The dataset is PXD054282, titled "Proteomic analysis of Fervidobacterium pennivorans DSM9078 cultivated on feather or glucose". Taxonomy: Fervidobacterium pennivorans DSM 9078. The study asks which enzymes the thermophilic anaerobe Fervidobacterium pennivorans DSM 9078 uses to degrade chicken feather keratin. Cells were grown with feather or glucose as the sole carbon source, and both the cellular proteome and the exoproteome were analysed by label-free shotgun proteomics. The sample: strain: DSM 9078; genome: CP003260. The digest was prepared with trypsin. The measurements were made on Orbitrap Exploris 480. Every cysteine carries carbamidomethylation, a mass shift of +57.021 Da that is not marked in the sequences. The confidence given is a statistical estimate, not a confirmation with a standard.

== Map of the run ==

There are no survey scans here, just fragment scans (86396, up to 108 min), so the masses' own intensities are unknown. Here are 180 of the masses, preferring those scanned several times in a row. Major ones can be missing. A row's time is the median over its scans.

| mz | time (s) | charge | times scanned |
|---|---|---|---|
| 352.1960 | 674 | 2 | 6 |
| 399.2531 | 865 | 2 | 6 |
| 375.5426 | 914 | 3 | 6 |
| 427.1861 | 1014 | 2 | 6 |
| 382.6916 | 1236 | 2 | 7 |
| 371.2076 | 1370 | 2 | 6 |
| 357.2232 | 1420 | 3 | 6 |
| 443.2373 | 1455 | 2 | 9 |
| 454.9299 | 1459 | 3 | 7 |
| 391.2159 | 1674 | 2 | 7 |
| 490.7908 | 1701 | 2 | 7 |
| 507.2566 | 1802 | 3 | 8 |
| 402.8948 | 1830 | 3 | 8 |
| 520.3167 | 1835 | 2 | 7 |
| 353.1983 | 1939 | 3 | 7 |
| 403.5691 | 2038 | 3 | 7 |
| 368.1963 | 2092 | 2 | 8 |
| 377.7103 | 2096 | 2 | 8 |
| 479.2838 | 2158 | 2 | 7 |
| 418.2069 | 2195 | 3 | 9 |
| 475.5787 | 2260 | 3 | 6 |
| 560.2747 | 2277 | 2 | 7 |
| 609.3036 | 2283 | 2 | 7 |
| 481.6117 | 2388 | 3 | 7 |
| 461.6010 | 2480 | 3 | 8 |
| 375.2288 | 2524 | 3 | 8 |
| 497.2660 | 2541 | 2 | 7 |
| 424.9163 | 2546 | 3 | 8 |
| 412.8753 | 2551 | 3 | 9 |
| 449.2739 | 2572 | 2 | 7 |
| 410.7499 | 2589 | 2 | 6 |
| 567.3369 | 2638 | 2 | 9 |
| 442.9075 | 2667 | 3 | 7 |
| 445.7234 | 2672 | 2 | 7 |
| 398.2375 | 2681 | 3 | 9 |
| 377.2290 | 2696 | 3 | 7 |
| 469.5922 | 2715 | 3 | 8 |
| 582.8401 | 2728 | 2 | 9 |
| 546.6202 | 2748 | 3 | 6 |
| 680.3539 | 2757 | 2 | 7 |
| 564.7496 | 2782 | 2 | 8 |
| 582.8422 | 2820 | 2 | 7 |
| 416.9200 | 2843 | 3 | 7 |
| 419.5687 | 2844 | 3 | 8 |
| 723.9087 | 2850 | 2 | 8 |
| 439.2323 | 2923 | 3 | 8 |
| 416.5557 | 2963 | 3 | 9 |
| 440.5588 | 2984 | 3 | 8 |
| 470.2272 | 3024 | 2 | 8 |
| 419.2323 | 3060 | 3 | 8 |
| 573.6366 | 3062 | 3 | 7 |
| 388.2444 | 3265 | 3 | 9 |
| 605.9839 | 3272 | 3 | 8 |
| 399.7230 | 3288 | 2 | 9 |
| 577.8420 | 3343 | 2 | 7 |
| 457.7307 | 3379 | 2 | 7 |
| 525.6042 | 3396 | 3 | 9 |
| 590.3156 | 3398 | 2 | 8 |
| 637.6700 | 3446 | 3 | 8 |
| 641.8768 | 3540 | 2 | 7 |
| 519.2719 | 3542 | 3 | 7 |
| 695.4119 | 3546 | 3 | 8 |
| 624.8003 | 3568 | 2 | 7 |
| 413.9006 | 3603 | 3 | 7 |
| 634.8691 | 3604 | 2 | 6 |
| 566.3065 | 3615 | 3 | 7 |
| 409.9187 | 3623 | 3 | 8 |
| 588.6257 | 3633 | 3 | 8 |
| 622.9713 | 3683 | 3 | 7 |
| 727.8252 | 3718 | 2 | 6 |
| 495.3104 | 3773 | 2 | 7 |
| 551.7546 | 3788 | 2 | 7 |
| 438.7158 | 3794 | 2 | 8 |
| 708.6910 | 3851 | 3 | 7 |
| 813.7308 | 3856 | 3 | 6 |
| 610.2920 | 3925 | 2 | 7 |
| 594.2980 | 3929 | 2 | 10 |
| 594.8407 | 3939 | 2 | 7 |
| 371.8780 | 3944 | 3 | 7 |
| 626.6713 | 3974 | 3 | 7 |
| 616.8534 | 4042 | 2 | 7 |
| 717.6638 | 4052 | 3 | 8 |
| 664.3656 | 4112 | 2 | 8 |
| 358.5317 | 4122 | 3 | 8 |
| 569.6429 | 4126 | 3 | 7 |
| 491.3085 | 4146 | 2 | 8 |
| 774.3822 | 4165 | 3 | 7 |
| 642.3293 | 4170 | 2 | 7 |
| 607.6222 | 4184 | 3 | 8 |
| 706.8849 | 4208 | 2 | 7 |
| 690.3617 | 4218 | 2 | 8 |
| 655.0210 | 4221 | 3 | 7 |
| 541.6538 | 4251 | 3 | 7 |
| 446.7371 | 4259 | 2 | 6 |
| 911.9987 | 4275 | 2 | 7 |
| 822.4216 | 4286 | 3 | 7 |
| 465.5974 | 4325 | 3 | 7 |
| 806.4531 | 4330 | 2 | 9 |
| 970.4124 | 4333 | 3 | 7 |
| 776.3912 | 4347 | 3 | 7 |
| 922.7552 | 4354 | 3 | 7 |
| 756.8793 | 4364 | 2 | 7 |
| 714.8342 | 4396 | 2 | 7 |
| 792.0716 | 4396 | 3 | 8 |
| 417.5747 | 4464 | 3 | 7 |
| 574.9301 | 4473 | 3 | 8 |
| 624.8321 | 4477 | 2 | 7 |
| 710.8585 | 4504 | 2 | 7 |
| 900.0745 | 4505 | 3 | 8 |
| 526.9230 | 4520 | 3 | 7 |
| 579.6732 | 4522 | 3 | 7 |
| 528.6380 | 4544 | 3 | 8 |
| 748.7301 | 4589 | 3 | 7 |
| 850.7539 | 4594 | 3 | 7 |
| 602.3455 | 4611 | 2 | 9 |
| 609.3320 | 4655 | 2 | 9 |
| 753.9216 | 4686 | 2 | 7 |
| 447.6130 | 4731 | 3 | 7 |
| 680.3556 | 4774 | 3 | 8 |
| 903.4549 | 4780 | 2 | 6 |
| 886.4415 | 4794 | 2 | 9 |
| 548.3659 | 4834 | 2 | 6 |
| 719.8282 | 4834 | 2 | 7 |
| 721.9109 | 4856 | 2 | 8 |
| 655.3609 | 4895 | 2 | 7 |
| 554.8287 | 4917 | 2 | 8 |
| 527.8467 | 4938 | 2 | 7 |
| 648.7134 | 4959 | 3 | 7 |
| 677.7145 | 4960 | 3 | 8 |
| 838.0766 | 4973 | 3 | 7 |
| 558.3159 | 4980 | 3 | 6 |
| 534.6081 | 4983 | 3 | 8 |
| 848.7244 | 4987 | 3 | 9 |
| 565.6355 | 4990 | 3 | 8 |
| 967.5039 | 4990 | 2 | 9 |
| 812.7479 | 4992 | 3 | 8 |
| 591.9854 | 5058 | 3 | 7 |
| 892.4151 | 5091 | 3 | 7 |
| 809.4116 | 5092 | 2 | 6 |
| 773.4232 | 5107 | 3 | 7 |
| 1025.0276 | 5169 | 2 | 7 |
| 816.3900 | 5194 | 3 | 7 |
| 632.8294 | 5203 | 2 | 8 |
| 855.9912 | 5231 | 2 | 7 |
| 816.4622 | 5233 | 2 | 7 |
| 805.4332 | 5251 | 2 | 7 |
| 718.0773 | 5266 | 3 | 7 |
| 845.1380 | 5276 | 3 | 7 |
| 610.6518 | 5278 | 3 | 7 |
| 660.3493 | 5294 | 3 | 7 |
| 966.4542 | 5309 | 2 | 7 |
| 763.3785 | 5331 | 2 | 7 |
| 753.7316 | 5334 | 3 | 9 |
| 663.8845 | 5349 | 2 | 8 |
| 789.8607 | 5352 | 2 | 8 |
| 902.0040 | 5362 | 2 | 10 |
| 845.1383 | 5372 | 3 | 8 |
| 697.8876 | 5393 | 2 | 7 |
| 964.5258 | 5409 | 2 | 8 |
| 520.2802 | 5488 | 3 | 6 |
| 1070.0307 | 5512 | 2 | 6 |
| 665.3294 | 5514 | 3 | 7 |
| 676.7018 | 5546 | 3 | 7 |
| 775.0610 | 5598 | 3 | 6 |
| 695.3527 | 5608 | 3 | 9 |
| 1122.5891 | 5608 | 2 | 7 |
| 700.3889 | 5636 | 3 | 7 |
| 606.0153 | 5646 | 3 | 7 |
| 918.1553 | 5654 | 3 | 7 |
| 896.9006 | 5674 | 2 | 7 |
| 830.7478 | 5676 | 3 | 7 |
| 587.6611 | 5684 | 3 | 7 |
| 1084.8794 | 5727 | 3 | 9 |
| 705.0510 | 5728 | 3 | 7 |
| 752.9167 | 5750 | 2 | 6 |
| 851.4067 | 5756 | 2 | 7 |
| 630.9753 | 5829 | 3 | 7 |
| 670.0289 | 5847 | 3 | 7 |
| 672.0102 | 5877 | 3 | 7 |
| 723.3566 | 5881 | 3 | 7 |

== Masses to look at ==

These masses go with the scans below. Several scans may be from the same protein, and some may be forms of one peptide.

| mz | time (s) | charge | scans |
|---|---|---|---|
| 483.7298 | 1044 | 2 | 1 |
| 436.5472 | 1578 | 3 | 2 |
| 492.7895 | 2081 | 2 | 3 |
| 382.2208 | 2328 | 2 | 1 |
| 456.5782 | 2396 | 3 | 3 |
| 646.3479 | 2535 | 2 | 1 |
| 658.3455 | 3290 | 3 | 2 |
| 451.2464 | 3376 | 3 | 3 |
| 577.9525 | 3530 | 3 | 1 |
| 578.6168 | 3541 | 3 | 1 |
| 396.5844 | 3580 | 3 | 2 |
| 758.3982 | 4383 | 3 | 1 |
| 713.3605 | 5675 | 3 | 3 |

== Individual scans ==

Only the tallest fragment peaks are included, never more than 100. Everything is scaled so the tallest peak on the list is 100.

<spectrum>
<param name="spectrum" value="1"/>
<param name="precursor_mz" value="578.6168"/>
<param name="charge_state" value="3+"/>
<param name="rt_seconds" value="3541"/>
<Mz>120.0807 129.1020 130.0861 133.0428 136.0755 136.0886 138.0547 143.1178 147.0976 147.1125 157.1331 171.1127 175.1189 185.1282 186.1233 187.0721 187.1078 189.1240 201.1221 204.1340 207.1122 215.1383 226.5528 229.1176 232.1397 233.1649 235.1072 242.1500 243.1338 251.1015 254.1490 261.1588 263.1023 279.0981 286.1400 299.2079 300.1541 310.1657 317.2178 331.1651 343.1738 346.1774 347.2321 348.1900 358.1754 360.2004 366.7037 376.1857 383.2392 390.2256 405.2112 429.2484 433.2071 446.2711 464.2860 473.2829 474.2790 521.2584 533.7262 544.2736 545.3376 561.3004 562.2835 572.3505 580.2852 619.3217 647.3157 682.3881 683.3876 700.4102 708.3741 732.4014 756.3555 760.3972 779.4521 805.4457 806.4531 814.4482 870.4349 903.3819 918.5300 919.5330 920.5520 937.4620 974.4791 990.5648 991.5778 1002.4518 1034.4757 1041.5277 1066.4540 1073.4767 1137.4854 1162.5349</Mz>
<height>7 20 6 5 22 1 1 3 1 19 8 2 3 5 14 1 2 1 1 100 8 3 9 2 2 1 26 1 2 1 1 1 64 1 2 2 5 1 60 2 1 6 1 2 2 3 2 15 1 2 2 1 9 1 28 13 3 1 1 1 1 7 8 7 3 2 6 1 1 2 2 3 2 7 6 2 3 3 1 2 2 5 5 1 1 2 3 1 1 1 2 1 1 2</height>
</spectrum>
Interpretation: YDEQGN[+0.9840]FVPHVTLGR selected as M+1, probability 40%; alternatively ALLEGLAYM[+15.9949]EEDHVK, probability 25%; alternatively YDEQ[+0.9840]GNFVPHVTLGR selected as M+1, probability 10%
Assignments, assuming the first:
- immonium F, 120.0807
- immonium Y, 136.0755
- y1, 175.1189
- y2, 232.1397
- a2, 251.1015
- b2, 279.0981
- y7^2+, 390.2256
- y4-17, 429.2484
- y4, 446.2711
- y5, 545.3376
- y6, 682.3881
- y6 isotope, 683.3876
- y7, 779.4521

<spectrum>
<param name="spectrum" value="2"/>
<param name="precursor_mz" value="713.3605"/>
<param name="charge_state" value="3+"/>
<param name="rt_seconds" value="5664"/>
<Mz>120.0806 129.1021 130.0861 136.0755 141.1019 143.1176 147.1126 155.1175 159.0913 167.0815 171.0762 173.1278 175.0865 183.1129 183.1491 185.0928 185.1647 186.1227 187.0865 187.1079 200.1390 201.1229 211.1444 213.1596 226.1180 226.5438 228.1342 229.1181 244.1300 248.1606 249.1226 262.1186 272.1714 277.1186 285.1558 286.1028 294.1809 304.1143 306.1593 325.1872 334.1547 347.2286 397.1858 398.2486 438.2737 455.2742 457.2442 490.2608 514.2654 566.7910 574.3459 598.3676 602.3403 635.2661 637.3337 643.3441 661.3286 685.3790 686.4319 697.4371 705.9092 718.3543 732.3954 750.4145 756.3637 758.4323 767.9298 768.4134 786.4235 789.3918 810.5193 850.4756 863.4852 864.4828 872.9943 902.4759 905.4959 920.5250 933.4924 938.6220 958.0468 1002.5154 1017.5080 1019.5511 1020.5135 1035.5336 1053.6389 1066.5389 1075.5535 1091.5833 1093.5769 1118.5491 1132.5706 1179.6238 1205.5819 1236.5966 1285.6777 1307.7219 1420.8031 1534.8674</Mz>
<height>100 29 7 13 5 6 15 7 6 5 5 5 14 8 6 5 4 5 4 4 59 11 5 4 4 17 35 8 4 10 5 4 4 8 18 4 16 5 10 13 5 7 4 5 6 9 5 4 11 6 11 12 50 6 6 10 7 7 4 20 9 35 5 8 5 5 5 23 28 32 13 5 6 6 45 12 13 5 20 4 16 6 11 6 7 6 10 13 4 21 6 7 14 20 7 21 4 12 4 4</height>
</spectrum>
Interpretation: RLQGFPSFSTDLAGFGYFK, probability 99%
Assignments:
- immonium F, 120.0806
- y1-18, 129.1021
- y1-17, 130.0861
- immonium Y, 136.0755
- y1, 147.1126
- y4-17^2+, 249.1226
- internal GFG, 262.1186
- internal STD-18, 286.1028
- y2, 294.1809
- internal STD, 304.1143
- b3, 398.2486
- b4, 455.2742
- y3, 457.2442
- y4, 514.2654
- a5, 574.3459
- b5, 602.3403
- internal PSFSTD, 635.2661
- y5, 661.3286
- y6, 718.3543
- a7, 758.4323
- b7-18, 768.4134
- b7, 786.4235
- y7, 789.3918
- y8, 902.4759
- a8, 905.4959
- b8, 933.4924
- b9-18, 1002.5154
- y9, 1017.5080
- y10, 1118.5491
- y11, 1205.5819
- b11, 1236.5966

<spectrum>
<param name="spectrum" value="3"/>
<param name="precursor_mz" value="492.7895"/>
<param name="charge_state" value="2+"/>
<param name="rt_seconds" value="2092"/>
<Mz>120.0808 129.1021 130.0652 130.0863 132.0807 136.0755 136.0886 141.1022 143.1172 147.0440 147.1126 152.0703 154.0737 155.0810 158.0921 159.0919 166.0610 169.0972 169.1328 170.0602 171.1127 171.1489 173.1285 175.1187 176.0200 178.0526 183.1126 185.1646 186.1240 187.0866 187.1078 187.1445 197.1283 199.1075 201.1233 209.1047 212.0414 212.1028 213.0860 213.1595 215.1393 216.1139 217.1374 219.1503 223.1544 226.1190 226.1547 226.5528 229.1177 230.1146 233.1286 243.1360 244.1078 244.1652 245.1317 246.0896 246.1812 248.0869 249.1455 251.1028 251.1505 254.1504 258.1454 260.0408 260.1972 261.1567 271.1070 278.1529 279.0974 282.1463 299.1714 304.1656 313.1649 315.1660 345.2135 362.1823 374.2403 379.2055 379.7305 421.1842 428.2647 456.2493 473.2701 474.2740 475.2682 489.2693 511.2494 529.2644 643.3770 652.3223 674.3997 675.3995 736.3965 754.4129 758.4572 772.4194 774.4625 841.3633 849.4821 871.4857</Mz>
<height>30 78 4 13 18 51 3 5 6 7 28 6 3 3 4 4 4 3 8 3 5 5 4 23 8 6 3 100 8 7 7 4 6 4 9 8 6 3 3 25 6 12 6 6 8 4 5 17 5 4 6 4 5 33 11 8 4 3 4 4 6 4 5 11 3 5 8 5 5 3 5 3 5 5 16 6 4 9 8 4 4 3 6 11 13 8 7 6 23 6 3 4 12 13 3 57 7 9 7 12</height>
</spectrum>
Interpretation: LVEGIQTPK, probability 99%
Assignments:
- y1-18, 129.1021
- y1-17, 130.0863
- y1, 147.1126
- a2, 185.1646
- b2, 213.1595
- y2-18, 226.1547
- y2, 244.1652
- internal GIQ, 299.1714
- y3, 345.2135
- y4-17, 456.2493
- y4, 473.2701
- y6, 643.3770
- y7-18, 754.4129
- y7, 772.4194
- y8, 871.4857

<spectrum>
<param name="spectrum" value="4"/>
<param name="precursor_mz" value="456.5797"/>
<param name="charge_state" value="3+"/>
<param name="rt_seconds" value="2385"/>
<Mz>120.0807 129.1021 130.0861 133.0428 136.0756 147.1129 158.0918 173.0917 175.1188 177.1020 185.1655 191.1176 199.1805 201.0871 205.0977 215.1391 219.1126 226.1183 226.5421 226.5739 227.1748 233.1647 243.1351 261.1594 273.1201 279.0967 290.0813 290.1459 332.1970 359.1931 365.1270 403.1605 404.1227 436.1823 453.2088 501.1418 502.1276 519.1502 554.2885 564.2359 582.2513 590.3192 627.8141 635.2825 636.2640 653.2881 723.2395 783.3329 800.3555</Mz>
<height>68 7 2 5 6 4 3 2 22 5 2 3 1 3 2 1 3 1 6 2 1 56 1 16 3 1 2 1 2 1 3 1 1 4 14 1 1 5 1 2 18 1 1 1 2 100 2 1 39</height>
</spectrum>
Interpretation: LFLEM[+15.9949]KSELNK, probability 99%
Assignments:
- immonium F, 120.0807
- y1-18, 129.1021
- y1-17, 130.0861
- y1, 147.1129
- a2, 233.1647
- y4-18^2+, 243.1351
- b2, 261.1594
- b9^2+, 554.2885
- y5, 590.3192
- y10^2+, 627.8141
Probable second peptide in the scan: LFAEYDR/2 at m/z 457.22, with y1 175.1188, y2 290.1459, b3 332.1970, y3 453.2088, y4 582.2513, y5 653.2881, y6 800.3555

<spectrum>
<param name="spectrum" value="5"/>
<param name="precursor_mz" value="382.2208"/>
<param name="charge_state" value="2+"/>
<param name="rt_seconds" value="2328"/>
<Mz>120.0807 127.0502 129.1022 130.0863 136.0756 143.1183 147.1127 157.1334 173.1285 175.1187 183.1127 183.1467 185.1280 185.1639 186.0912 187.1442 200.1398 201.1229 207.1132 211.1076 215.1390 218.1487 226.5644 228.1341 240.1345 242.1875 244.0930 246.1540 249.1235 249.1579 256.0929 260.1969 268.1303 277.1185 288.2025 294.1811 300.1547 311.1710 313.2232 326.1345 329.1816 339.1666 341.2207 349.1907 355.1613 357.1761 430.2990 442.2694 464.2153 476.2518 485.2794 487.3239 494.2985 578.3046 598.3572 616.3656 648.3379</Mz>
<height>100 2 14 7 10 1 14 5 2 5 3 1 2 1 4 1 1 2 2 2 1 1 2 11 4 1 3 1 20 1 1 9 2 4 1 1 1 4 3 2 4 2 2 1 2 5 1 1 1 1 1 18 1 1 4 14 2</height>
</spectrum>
Interpretation: FEGGLIK, probability 99%
Assignments:
- immonium F, 120.0807
- y1-18, 129.1022
- y1-17, 130.0863
- y1, 147.1127
- internal GGL, 228.1341
- y2-18, 242.1875
- internal EGG, 244.0930
- a2, 249.1235
- y2, 260.1969
- b2, 277.1185
- internal GGLI, 341.2207
- internal EGGL, 357.1761
- y4, 430.2990
- y5, 487.3239
- y6-18, 598.3572
- y6, 616.3656

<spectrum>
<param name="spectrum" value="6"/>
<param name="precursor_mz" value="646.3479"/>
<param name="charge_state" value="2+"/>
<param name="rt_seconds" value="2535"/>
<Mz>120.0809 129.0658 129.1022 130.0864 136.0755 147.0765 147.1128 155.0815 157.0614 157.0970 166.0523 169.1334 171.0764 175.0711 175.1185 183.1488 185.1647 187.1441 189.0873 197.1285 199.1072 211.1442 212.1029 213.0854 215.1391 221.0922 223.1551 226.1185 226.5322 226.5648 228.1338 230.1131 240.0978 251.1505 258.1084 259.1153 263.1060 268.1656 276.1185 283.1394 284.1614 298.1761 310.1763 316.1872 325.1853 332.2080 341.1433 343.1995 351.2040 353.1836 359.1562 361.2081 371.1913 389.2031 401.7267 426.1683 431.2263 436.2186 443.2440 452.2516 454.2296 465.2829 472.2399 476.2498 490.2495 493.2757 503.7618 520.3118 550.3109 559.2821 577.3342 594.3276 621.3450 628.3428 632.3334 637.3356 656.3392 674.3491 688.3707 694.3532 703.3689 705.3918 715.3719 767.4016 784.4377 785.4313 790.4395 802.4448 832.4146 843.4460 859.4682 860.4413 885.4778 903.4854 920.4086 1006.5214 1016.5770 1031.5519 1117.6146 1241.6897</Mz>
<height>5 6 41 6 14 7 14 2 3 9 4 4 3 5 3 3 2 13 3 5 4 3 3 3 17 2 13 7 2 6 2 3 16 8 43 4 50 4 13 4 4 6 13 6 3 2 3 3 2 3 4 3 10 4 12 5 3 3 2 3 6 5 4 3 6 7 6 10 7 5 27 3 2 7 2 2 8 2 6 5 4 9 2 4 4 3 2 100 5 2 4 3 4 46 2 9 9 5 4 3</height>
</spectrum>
Interpretation: SSTLTPQGPIYK, probability 99%
Assignments:
- y1-18, 129.1022
- y1-17, 130.0864
- immonium Y, 136.0755
- a2, 147.0765
- y1, 147.1128
- internal GP, 155.0815
- b2-18, 157.0614
- internal ST-18, 171.0764
- b2, 175.0711
- internal PI-28, 183.1488
- internal TL-28, 187.1441
- internal ST, 189.0873
- internal TL-18, 197.1285
- internal TP, 199.1072
- internal PI, 211.1442
- internal TL, 215.1391
- internal PQ, 226.1185
- b3-18, 258.1084
- internal GPI, 268.1656
- b3, 276.1185
- internal PQG, 283.1394
- internal TLT-18, 298.1761
- y2, 310.1763
- internal TLT, 316.1872
- a4, 361.2081
- b4-18, 371.1913
- b4, 389.2031
- y7^2+, 401.7267
- internal GPIY, 431.2263
- y8-18^2+, 443.2440
- y8^2+, 452.2516
- b5-18, 472.2399
- b5, 490.2495
- internal PQGPI, 493.2757
- y4, 520.3118
- y10-18^2+, 550.3109
- y5, 577.3342
- internal PQGPIY, 656.3392
- y6-17, 688.3707
- y6, 705.3918
- y7, 802.4448
- y8-18, 885.4778
- y8, 903.4854
- y9, 1016.5770
- y10, 1117.6146

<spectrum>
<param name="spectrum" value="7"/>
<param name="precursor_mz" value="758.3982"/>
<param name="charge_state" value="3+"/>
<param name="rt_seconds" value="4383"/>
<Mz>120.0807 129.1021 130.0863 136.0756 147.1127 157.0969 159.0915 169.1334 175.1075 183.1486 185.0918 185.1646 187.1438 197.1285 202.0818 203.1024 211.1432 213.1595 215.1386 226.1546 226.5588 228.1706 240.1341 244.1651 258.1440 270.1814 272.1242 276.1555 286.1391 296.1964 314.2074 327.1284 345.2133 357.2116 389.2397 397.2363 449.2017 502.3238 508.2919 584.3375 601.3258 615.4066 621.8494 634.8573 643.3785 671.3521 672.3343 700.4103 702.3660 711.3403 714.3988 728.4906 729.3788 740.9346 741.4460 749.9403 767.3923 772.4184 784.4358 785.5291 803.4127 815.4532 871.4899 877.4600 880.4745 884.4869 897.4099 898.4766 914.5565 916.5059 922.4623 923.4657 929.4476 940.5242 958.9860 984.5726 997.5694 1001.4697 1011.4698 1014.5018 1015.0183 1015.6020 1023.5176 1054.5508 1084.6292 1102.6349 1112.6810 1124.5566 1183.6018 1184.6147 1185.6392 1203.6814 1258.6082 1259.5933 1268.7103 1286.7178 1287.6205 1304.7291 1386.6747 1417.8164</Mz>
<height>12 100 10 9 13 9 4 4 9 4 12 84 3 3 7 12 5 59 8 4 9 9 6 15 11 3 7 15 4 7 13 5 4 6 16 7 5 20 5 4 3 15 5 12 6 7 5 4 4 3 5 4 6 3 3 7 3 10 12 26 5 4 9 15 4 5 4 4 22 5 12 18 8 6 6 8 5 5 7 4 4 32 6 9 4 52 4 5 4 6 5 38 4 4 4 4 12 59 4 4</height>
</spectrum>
Against scan 3, the neutral mass is about 1288.61 Da heavier. Shared peaks include that scan's y1, y2, y3, y6, y7 and y8.
Interpretation: VKEYPNDWEKLVEGIQTPK, probability 90%
Assignments:
- y1-18, 129.1021
- y1-17, 130.0863
- immonium Y, 136.0756
- y1, 147.1127
- immonium W, 159.0915
- b2-17, 211.1432
- y2-18, 226.1546
- b2, 228.1706
- y2, 244.1651
- y3, 345.2133
- b3, 357.2116
- y6, 643.3785
- y12^2+, 714.3988
- y7, 772.4184
- y8, 871.4899
- y15^2+, 877.4600
- y16^2+, 958.9860
- y9, 984.5726
- y17-18^2+, 1014.5018
- y17^2+, 1023.5176
Probable second peptide in the scan: VLTTSTEGIILIEK/2 at m/z 758.94, with b2 213.1595, y2 276.1555, b3 314.2074, y3 389.2397, y4 502.3238, y5 615.4066, y6 728.4906, y8 914.5565, y9 1015.6020, y10 1102.6349, y11 1203.6814, y12 1304.7291, y13 1417.8164

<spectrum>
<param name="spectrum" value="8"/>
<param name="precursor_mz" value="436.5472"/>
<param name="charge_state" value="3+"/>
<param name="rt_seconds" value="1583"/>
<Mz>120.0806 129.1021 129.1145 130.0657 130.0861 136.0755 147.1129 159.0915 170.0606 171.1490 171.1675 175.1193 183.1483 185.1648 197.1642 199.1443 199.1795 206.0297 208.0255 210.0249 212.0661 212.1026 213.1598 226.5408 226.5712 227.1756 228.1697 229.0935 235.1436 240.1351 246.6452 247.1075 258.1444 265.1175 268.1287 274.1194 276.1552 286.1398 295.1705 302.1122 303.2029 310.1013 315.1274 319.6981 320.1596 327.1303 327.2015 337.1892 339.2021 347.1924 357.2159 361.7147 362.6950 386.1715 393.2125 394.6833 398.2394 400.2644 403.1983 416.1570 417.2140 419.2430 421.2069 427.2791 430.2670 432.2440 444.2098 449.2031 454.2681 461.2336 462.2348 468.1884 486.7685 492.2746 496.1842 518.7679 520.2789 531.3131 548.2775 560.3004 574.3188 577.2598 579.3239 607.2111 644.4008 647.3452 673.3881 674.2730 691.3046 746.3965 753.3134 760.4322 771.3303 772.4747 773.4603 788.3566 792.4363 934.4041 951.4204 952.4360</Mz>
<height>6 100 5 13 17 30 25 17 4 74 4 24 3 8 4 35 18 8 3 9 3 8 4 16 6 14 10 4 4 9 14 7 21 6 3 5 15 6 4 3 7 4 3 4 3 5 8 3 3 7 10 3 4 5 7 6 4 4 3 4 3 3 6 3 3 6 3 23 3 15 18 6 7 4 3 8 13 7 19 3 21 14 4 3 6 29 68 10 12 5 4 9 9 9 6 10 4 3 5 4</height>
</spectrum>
Against scan 7, this peptide measures about 965.55 Da lighter. Recurring here: scan 7's b2, b3 and y1. Moved by the same mass, divided by the ion's charge: scan 7's y15^2+ to 394.6833 (y6^2+ here).
Interpretation: VKEYPNDWEK, probability 99%
Assignments:
- y1-18, 129.1021
- y2-17^2+, 130.0657
- y1-17, 130.0861
- immonium Y, 136.0755
- y1, 147.1129
- immonium W, 159.0915
- b2, 228.1697
- y2-18, 258.1444
- y2, 276.1552
- internal PND, 327.1303
- b3-18, 339.2021
- b3, 357.2159
- y6-17^2+, 386.1715
- y6^2+, 394.6833
- internal KEY-18, 403.1983
- internal NDW, 416.1570
- internal KEY, 421.2069
- y3, 462.2348
- b4, 520.2789
- y4, 577.2598
- y5-17, 674.2730
- y5, 691.3046
- y6-17, 771.3303
- y6, 788.3566
- y7, 951.4204

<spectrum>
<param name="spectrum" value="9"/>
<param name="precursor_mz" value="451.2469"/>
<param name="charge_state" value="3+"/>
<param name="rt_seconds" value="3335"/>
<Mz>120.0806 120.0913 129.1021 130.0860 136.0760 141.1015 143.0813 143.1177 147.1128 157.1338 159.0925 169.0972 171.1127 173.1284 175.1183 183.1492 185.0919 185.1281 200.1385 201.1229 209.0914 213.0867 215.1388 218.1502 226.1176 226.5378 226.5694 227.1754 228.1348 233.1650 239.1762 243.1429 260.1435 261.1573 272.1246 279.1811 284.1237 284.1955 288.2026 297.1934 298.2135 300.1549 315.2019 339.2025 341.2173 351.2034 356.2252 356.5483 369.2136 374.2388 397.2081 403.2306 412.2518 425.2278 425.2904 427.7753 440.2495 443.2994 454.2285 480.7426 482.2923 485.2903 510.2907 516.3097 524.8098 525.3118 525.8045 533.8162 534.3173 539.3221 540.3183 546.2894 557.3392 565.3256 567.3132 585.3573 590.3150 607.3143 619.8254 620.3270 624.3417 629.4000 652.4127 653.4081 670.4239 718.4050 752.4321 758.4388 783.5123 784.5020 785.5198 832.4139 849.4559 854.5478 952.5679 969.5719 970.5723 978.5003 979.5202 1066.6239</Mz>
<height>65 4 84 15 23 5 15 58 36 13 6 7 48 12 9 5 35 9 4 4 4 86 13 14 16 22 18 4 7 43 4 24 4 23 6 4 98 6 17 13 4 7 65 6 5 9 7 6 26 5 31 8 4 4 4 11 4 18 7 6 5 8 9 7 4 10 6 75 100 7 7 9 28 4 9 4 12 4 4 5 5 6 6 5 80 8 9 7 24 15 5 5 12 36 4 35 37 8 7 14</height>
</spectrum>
Against scan 4, this peptide measures about 16.00 Da lighter. Recurring here: that scan's b2, y1 and y5. Moved by the same mass, divided by the ion's charge: scan 4's b9^2+ to 546.2894, y10^2+ to 619.8254.
Interpretation: LFLEMKSELNK, probability 99%
Assignments:
- immonium F, 120.0806
- y1-18, 129.1021
- y1-17, 130.0860
- y1, 147.1128
- a2, 233.1650
- y4-18^2+, 243.1429
- b2, 261.1573
- y3-18, 356.2252
- b3, 374.2388
- b7^2+, 425.2278
- b8-18^2+, 480.7426
- b9^2+, 546.2894
- y5, 590.3150
- y10^2+, 619.8254
- y10^2+ isotope, 620.3270
- y6, 718.4050
- b7-17, 832.4139
- b7, 849.4559
- b8, 978.5003
Probable second peptide in the scan: IGIPDAILNKPAK/3 at m/z 450.61, with b2 171.1127, y2 218.1502, b3 284.1955, y3 315.2019, y4 443.2994, y5 557.3392, b6 567.3132, y6 670.4239, y8 854.5478, y9 969.5719, y10 1066.6239

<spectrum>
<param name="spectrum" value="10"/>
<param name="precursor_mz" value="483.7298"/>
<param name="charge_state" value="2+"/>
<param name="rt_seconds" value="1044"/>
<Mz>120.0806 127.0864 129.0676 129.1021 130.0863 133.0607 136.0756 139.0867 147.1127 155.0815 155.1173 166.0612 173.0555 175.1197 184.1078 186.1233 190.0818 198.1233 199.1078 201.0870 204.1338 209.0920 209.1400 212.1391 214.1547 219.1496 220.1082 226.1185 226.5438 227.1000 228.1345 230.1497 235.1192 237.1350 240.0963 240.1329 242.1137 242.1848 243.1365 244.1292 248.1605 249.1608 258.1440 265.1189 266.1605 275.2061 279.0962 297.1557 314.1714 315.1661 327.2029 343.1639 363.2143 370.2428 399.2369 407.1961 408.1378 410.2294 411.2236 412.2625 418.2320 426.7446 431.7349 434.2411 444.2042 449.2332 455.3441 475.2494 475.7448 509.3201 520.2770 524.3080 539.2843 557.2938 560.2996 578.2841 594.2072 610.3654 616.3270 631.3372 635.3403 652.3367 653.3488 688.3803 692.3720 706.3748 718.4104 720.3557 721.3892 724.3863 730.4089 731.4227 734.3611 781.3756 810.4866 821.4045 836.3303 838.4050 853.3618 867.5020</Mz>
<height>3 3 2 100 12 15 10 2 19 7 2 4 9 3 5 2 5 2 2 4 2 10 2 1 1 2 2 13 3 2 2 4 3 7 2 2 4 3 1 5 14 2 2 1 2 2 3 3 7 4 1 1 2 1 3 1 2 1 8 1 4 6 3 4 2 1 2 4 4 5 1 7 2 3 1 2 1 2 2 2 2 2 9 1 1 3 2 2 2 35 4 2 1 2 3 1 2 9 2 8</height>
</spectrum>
Interpretation: IKYDEQGN, probability 50%
Assignments:
- y1, 133.0607
- immonium Y, 136.0756
- y2-17, 173.0555
- y2, 190.0818
- b2, 242.1848
- b4, 520.2770
- y7-17, 836.3303
- y7, 853.3618

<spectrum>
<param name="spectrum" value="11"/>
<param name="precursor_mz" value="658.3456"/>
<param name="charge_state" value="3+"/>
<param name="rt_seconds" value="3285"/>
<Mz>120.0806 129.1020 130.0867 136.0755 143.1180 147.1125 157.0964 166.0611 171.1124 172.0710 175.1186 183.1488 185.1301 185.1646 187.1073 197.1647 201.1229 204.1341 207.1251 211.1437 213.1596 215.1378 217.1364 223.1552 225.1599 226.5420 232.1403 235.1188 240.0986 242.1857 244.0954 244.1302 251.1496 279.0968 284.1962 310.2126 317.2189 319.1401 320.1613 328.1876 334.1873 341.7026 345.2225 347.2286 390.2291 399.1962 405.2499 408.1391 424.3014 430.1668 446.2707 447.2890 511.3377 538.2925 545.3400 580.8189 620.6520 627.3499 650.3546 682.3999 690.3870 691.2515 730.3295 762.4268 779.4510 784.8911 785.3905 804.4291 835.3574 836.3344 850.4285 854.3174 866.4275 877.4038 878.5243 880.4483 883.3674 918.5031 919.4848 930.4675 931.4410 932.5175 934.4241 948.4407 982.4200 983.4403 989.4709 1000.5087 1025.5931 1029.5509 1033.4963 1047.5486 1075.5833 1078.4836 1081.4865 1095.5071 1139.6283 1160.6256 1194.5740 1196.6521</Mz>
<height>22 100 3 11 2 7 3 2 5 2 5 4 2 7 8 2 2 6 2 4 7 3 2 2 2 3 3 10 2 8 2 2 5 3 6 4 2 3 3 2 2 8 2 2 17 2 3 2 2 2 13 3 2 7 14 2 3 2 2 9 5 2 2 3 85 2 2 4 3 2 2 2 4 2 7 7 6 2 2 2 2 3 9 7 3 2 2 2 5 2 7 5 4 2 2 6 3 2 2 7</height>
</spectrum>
Interpretation: IKYDEQGNFVPHVTLGR, probability 99%
Assignments:
- immonium F, 120.0806
- immonium Y, 136.0755
- internal LG-28, 143.1180
- internal LG, 171.1124
- internal GN, 172.0710
- y1, 175.1186
- internal VT, 201.1229
- internal PH-28, 207.1251
- internal TL, 215.1378
- b2-17, 225.1599
- y2, 232.1403
- internal PH, 235.1188
- b2, 242.1857
- internal YD, 279.0968
- internal GNF, 319.1401
- internal VPH, 334.1873
- y6^2+, 341.7026
- y3, 345.2225
- y7^2+, 390.2291
- b3, 405.2499
- internal YDE, 408.1391
- y4, 446.2707
- y5, 545.3400
- y16^3+, 620.6520
- y6, 682.3999
- y7-17, 762.4268
- y7, 779.4510
- y14^2+, 784.8911
- y14^2+ isotope, 785.3905
- y15^2+, 866.4275
- y8, 878.5243
- y16^2+, 930.4675
- b8, 948.4407
- y9, 1025.5931
- b9-17, 1078.4836
- b9, 1095.5071
- y10, 1139.6283
- b10, 1194.5740
- y11, 1196.6521

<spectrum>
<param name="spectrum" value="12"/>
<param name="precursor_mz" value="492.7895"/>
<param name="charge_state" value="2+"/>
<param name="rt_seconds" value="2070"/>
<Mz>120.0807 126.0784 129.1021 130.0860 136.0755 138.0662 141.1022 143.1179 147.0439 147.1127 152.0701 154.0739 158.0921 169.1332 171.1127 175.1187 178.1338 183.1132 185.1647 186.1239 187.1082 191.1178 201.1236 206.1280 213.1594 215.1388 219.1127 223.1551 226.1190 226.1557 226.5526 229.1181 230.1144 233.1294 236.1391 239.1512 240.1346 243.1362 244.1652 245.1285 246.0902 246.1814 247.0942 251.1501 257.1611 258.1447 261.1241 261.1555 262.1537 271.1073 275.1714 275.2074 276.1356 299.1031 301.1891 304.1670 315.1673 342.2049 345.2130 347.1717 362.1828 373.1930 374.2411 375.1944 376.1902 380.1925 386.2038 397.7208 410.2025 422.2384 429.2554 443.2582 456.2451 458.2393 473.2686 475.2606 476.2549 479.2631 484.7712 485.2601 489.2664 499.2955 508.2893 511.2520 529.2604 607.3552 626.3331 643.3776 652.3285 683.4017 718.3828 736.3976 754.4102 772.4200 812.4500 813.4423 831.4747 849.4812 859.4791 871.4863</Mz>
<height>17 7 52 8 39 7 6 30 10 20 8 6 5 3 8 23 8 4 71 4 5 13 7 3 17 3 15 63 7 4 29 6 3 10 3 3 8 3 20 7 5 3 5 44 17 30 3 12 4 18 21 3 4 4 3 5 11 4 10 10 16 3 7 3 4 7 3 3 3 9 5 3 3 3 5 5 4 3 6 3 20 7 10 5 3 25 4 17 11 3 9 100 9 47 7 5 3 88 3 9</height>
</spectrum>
Same precursor as scan 3 and at about the same time. Recurring here: that scan's b2, y1, y2, y3, y4, y6, y7 and y8.
Interpretation: LVEGIQTPK, probability 99%
Assignments:
- y1-18, 129.1021
- y1-17, 130.0860
- y1, 147.1127
- a2, 185.1647
- b2, 213.1594
- y2-18, 226.1557
- y2, 244.1652
- b3, 342.2049
- y3, 345.2130
- y4-17, 456.2451
- y4, 473.2686
- y6, 643.3776
- y7-18, 754.4102
- y7, 772.4200
- y8, 871.4863
Probable second peptide in the scan: HLEVFVSR/2 at m/z 493.77, with y1 175.1187, b2 251.1501, b3 380.1925, b4 479.2631, y4 508.2893, y5 607.3552, b5 626.3331, y6 736.3976, y7 849.4812

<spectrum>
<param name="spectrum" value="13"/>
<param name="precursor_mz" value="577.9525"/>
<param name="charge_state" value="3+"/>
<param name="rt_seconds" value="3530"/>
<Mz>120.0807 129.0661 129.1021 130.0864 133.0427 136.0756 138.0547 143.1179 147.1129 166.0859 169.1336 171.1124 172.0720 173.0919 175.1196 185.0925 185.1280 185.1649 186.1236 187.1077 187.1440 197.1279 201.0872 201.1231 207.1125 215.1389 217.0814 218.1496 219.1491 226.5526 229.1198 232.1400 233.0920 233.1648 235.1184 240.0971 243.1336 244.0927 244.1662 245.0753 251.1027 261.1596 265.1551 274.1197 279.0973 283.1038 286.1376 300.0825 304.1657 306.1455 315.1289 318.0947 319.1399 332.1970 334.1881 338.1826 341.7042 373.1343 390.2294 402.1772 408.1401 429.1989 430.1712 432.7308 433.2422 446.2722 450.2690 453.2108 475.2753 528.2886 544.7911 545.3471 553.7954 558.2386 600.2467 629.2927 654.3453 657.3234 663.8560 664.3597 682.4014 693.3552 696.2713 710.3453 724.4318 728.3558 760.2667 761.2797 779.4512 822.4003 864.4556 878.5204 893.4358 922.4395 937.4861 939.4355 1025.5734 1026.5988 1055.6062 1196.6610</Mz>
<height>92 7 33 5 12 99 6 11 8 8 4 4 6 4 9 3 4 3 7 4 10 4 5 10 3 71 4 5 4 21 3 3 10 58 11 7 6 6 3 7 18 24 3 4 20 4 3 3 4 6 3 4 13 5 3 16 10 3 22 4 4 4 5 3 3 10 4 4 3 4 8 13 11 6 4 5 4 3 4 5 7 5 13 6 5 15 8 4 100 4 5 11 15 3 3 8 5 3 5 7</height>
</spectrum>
Against scan 11, this peptide measures about 241.18 Da lighter. The peaks in common include that scan's y2, y4, y6, y6^2+, y7, y7^2+, y8 and y11.
Interpretation: YDEQGNFVPHVTLGR, probability 99%
Assignments:
- immonium F, 120.0807
- immonium Y, 136.0756
- y1, 175.1196
- y2, 232.1400
- a2, 251.1027
- b2, 279.0973
- internal EQG, 315.1289
- internal GNF, 319.1399
- internal VPH, 334.1881
- internal HVT, 338.1826
- y6^2+, 341.7042
- internal DEQ, 373.1343
- y7^2+, 390.2294
- b3, 408.1401
- y4, 446.2722
- y12-17^2+, 654.3453
- y6, 682.4014
- y7, 779.4512
- y8, 878.5204
- y11, 1196.6610

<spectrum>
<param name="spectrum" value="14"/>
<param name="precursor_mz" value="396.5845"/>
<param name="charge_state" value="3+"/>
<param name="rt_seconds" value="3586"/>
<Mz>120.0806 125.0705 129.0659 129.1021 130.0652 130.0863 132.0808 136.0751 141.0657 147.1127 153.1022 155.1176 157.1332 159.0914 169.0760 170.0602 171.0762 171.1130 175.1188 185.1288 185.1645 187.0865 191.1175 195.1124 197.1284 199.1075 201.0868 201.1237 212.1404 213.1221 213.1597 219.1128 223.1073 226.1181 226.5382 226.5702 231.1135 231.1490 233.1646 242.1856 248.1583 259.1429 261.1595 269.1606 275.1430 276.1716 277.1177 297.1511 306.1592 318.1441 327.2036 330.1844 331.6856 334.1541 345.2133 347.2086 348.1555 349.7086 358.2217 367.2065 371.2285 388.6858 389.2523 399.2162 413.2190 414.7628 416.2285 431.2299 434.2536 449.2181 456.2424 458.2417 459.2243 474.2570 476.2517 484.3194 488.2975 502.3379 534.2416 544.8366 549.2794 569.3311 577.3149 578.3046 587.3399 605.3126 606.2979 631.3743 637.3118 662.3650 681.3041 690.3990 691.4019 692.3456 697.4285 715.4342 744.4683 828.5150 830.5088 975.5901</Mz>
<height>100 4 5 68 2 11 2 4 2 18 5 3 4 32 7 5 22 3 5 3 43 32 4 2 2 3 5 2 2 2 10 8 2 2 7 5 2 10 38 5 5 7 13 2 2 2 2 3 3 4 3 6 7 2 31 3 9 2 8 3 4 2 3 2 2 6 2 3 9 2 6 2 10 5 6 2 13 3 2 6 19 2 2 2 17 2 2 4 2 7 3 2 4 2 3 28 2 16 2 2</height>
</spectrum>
Interpretation: VLFLKLEPTK, probability 99%
Assignments:
- immonium F, 120.0806
- y1-18, 129.1021
- y1-17, 130.0863
- y1, 147.1127
- internal PT-28, 171.1130
- a2, 185.1645
- internal PT, 199.1075
- b2, 213.1597
- internal LF-28, 233.1646
- internal LK, 242.1856
- y2, 248.1583
- internal LF, 261.1595
- y3-18, 327.2036
- y3, 345.2133
- y6-17^2+, 349.7086
- y6^2+, 358.2217
- internal KLE, 371.2285
- internal FLK, 389.2523
- y7^2+, 414.7628
- y4-18, 456.2424
- y4, 474.2570
- y8^2+, 488.2975
- internal LFLK, 502.3379
- y9^2+, 544.8366
- y5-18, 569.3311
- y5, 587.3399
- y6-18, 697.4285
- y6, 715.4342
- y7, 828.5150
- y8, 975.5901

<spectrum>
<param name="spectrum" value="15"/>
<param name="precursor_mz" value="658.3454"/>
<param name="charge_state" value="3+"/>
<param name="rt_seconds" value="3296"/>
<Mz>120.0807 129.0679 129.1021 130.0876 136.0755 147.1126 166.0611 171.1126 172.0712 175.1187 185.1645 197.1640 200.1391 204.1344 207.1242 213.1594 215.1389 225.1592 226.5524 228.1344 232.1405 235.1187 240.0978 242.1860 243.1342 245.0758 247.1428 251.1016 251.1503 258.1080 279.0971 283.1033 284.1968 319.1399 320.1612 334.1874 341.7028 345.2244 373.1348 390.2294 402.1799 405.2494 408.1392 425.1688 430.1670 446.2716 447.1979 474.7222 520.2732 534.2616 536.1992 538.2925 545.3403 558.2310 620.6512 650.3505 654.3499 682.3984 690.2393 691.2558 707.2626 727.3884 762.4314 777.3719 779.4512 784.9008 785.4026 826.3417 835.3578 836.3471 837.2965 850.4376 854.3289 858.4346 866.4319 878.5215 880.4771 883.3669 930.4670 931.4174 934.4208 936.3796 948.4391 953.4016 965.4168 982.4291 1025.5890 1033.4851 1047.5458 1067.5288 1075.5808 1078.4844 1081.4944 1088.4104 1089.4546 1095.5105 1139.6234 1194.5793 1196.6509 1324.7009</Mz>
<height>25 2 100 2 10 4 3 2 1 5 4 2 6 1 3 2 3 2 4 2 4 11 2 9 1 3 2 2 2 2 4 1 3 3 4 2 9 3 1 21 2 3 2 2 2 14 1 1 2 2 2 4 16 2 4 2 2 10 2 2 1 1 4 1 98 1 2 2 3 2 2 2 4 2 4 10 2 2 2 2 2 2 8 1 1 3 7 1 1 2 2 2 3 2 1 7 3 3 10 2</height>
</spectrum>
Same precursor as scan 11 and at about the same time. Recurring here: scan 11's y8, y9, y10, y11, y14^2+, y15^2+, y16^2+ and y16^3+.
Interpretation: IKYDEQGNFVPHVTLGR, probability 99%
Assignments:
- immonium F, 120.0807
- immonium Y, 136.0755
- internal LG, 171.1126
- internal GN, 172.0712
- y1, 175.1187
- internal PH-28, 207.1242
- internal TL, 215.1389
- b2-17, 225.1592
- y2, 232.1405
- internal PH, 235.1187
- internal EQ-18, 240.0978
- b2, 242.1860
- internal DE, 245.0758
- internal FV, 247.1428
- internal YD-28, 251.1016
- internal EQ, 258.1080
- internal YD, 279.0971
- internal GNF, 319.1399
- internal VPH, 334.1874
- y6^2+, 341.7028
- y3, 345.2244
- internal DEQ, 373.1348
- y7^2+, 390.2294
- b3, 405.2494
- internal YDE, 408.1392
- y4, 446.2716
- internal QGNF, 447.1979
- b8^2+, 474.7222
- b4, 520.2732
- internal YDEQ, 536.1992
- y5, 545.3403
- y16^3+, 620.6512
- y12-17^2+, 654.3499
- y6, 682.3984
- y7-17, 762.4314
- b6, 777.3719
- y7, 779.4512
- y14^2+, 784.9008
- y14^2+ isotope, 785.4026
- y15^2+, 866.4319
- y8, 878.5215
- y16^2+, 930.4670
- b8-17, 931.4174
- b8, 948.4391
- y9, 1025.5890
- b9-17, 1078.4844
- b9, 1095.5105
- y10, 1139.6234
- b10, 1194.5793
- y11, 1196.6509
- y12, 1324.7009

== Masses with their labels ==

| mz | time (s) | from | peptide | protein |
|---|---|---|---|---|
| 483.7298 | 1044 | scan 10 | IKYDEQGN (uncertain) | RNA 2',3'-cyclic phosphodiesterase (H9UDW5), if the peptide is right |
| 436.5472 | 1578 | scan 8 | VKEYPNDWEK | RNA 2',3'-cyclic phosphodiesterase (H9UDW5) |
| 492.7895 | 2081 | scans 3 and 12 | LVEGIQTPK | RNA 2',3'-cyclic phosphodiesterase (H9UDW5) |
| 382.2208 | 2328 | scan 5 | FEGGLIK | RNA 2',3'-cyclic phosphodiesterase (H9UDW5) |
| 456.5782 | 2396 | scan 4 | LFLEM[+15.9949]KSELNK | RNA 2',3'-cyclic phosphodiesterase (H9UDW5) |
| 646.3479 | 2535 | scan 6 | SSTLTPQGPIYK | RNA 2',3'-cyclic phosphodiesterase (H9UDW5) |
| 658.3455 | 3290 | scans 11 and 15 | IKYDEQGNFVPHVTLGR | RNA 2',3'-cyclic phosphodiesterase (H9UDW5) |
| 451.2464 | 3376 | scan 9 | LFLEMKSELNK | RNA 2',3'-cyclic phosphodiesterase (H9UDW5) |
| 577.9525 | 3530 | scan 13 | YDEQGNFVPHVTLGR | RNA 2',3'-cyclic phosphodiesterase (H9UDW5) |
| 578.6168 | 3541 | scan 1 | YDEQGN[+0.9840]FVPHVTLGR selected as M+1 (only a guess) | RNA 2',3'-cyclic phosphodiesterase (H9UDW5), if the peptide is right |
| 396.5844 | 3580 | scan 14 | VLFLKLEPTK | RNA 2',3'-cyclic phosphodiesterase (H9UDW5) |
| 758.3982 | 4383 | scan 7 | VKEYPNDWEKLVEGIQTPK | RNA 2',3'-cyclic phosphodiesterase (H9UDW5) |
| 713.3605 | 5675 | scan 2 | RLQGFPSFSTDLAGFGYFK | RNA 2',3'-cyclic phosphodiesterase (H9UDW5) |

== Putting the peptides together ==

- Scans 2, 3, 4, 5, 6, 7, 8, 9, 11, 12, 13, 14 and 15: 10 peptides of RNA 2',3'-cyclic phosphodiesterase (Ferpe_1650, H9UDW5). These scans cover residues 64-82, 89-98, 103-113, 116-151, 163-174 and 181-187 of its 190 residues. Scans 1 and 10 may belong here too.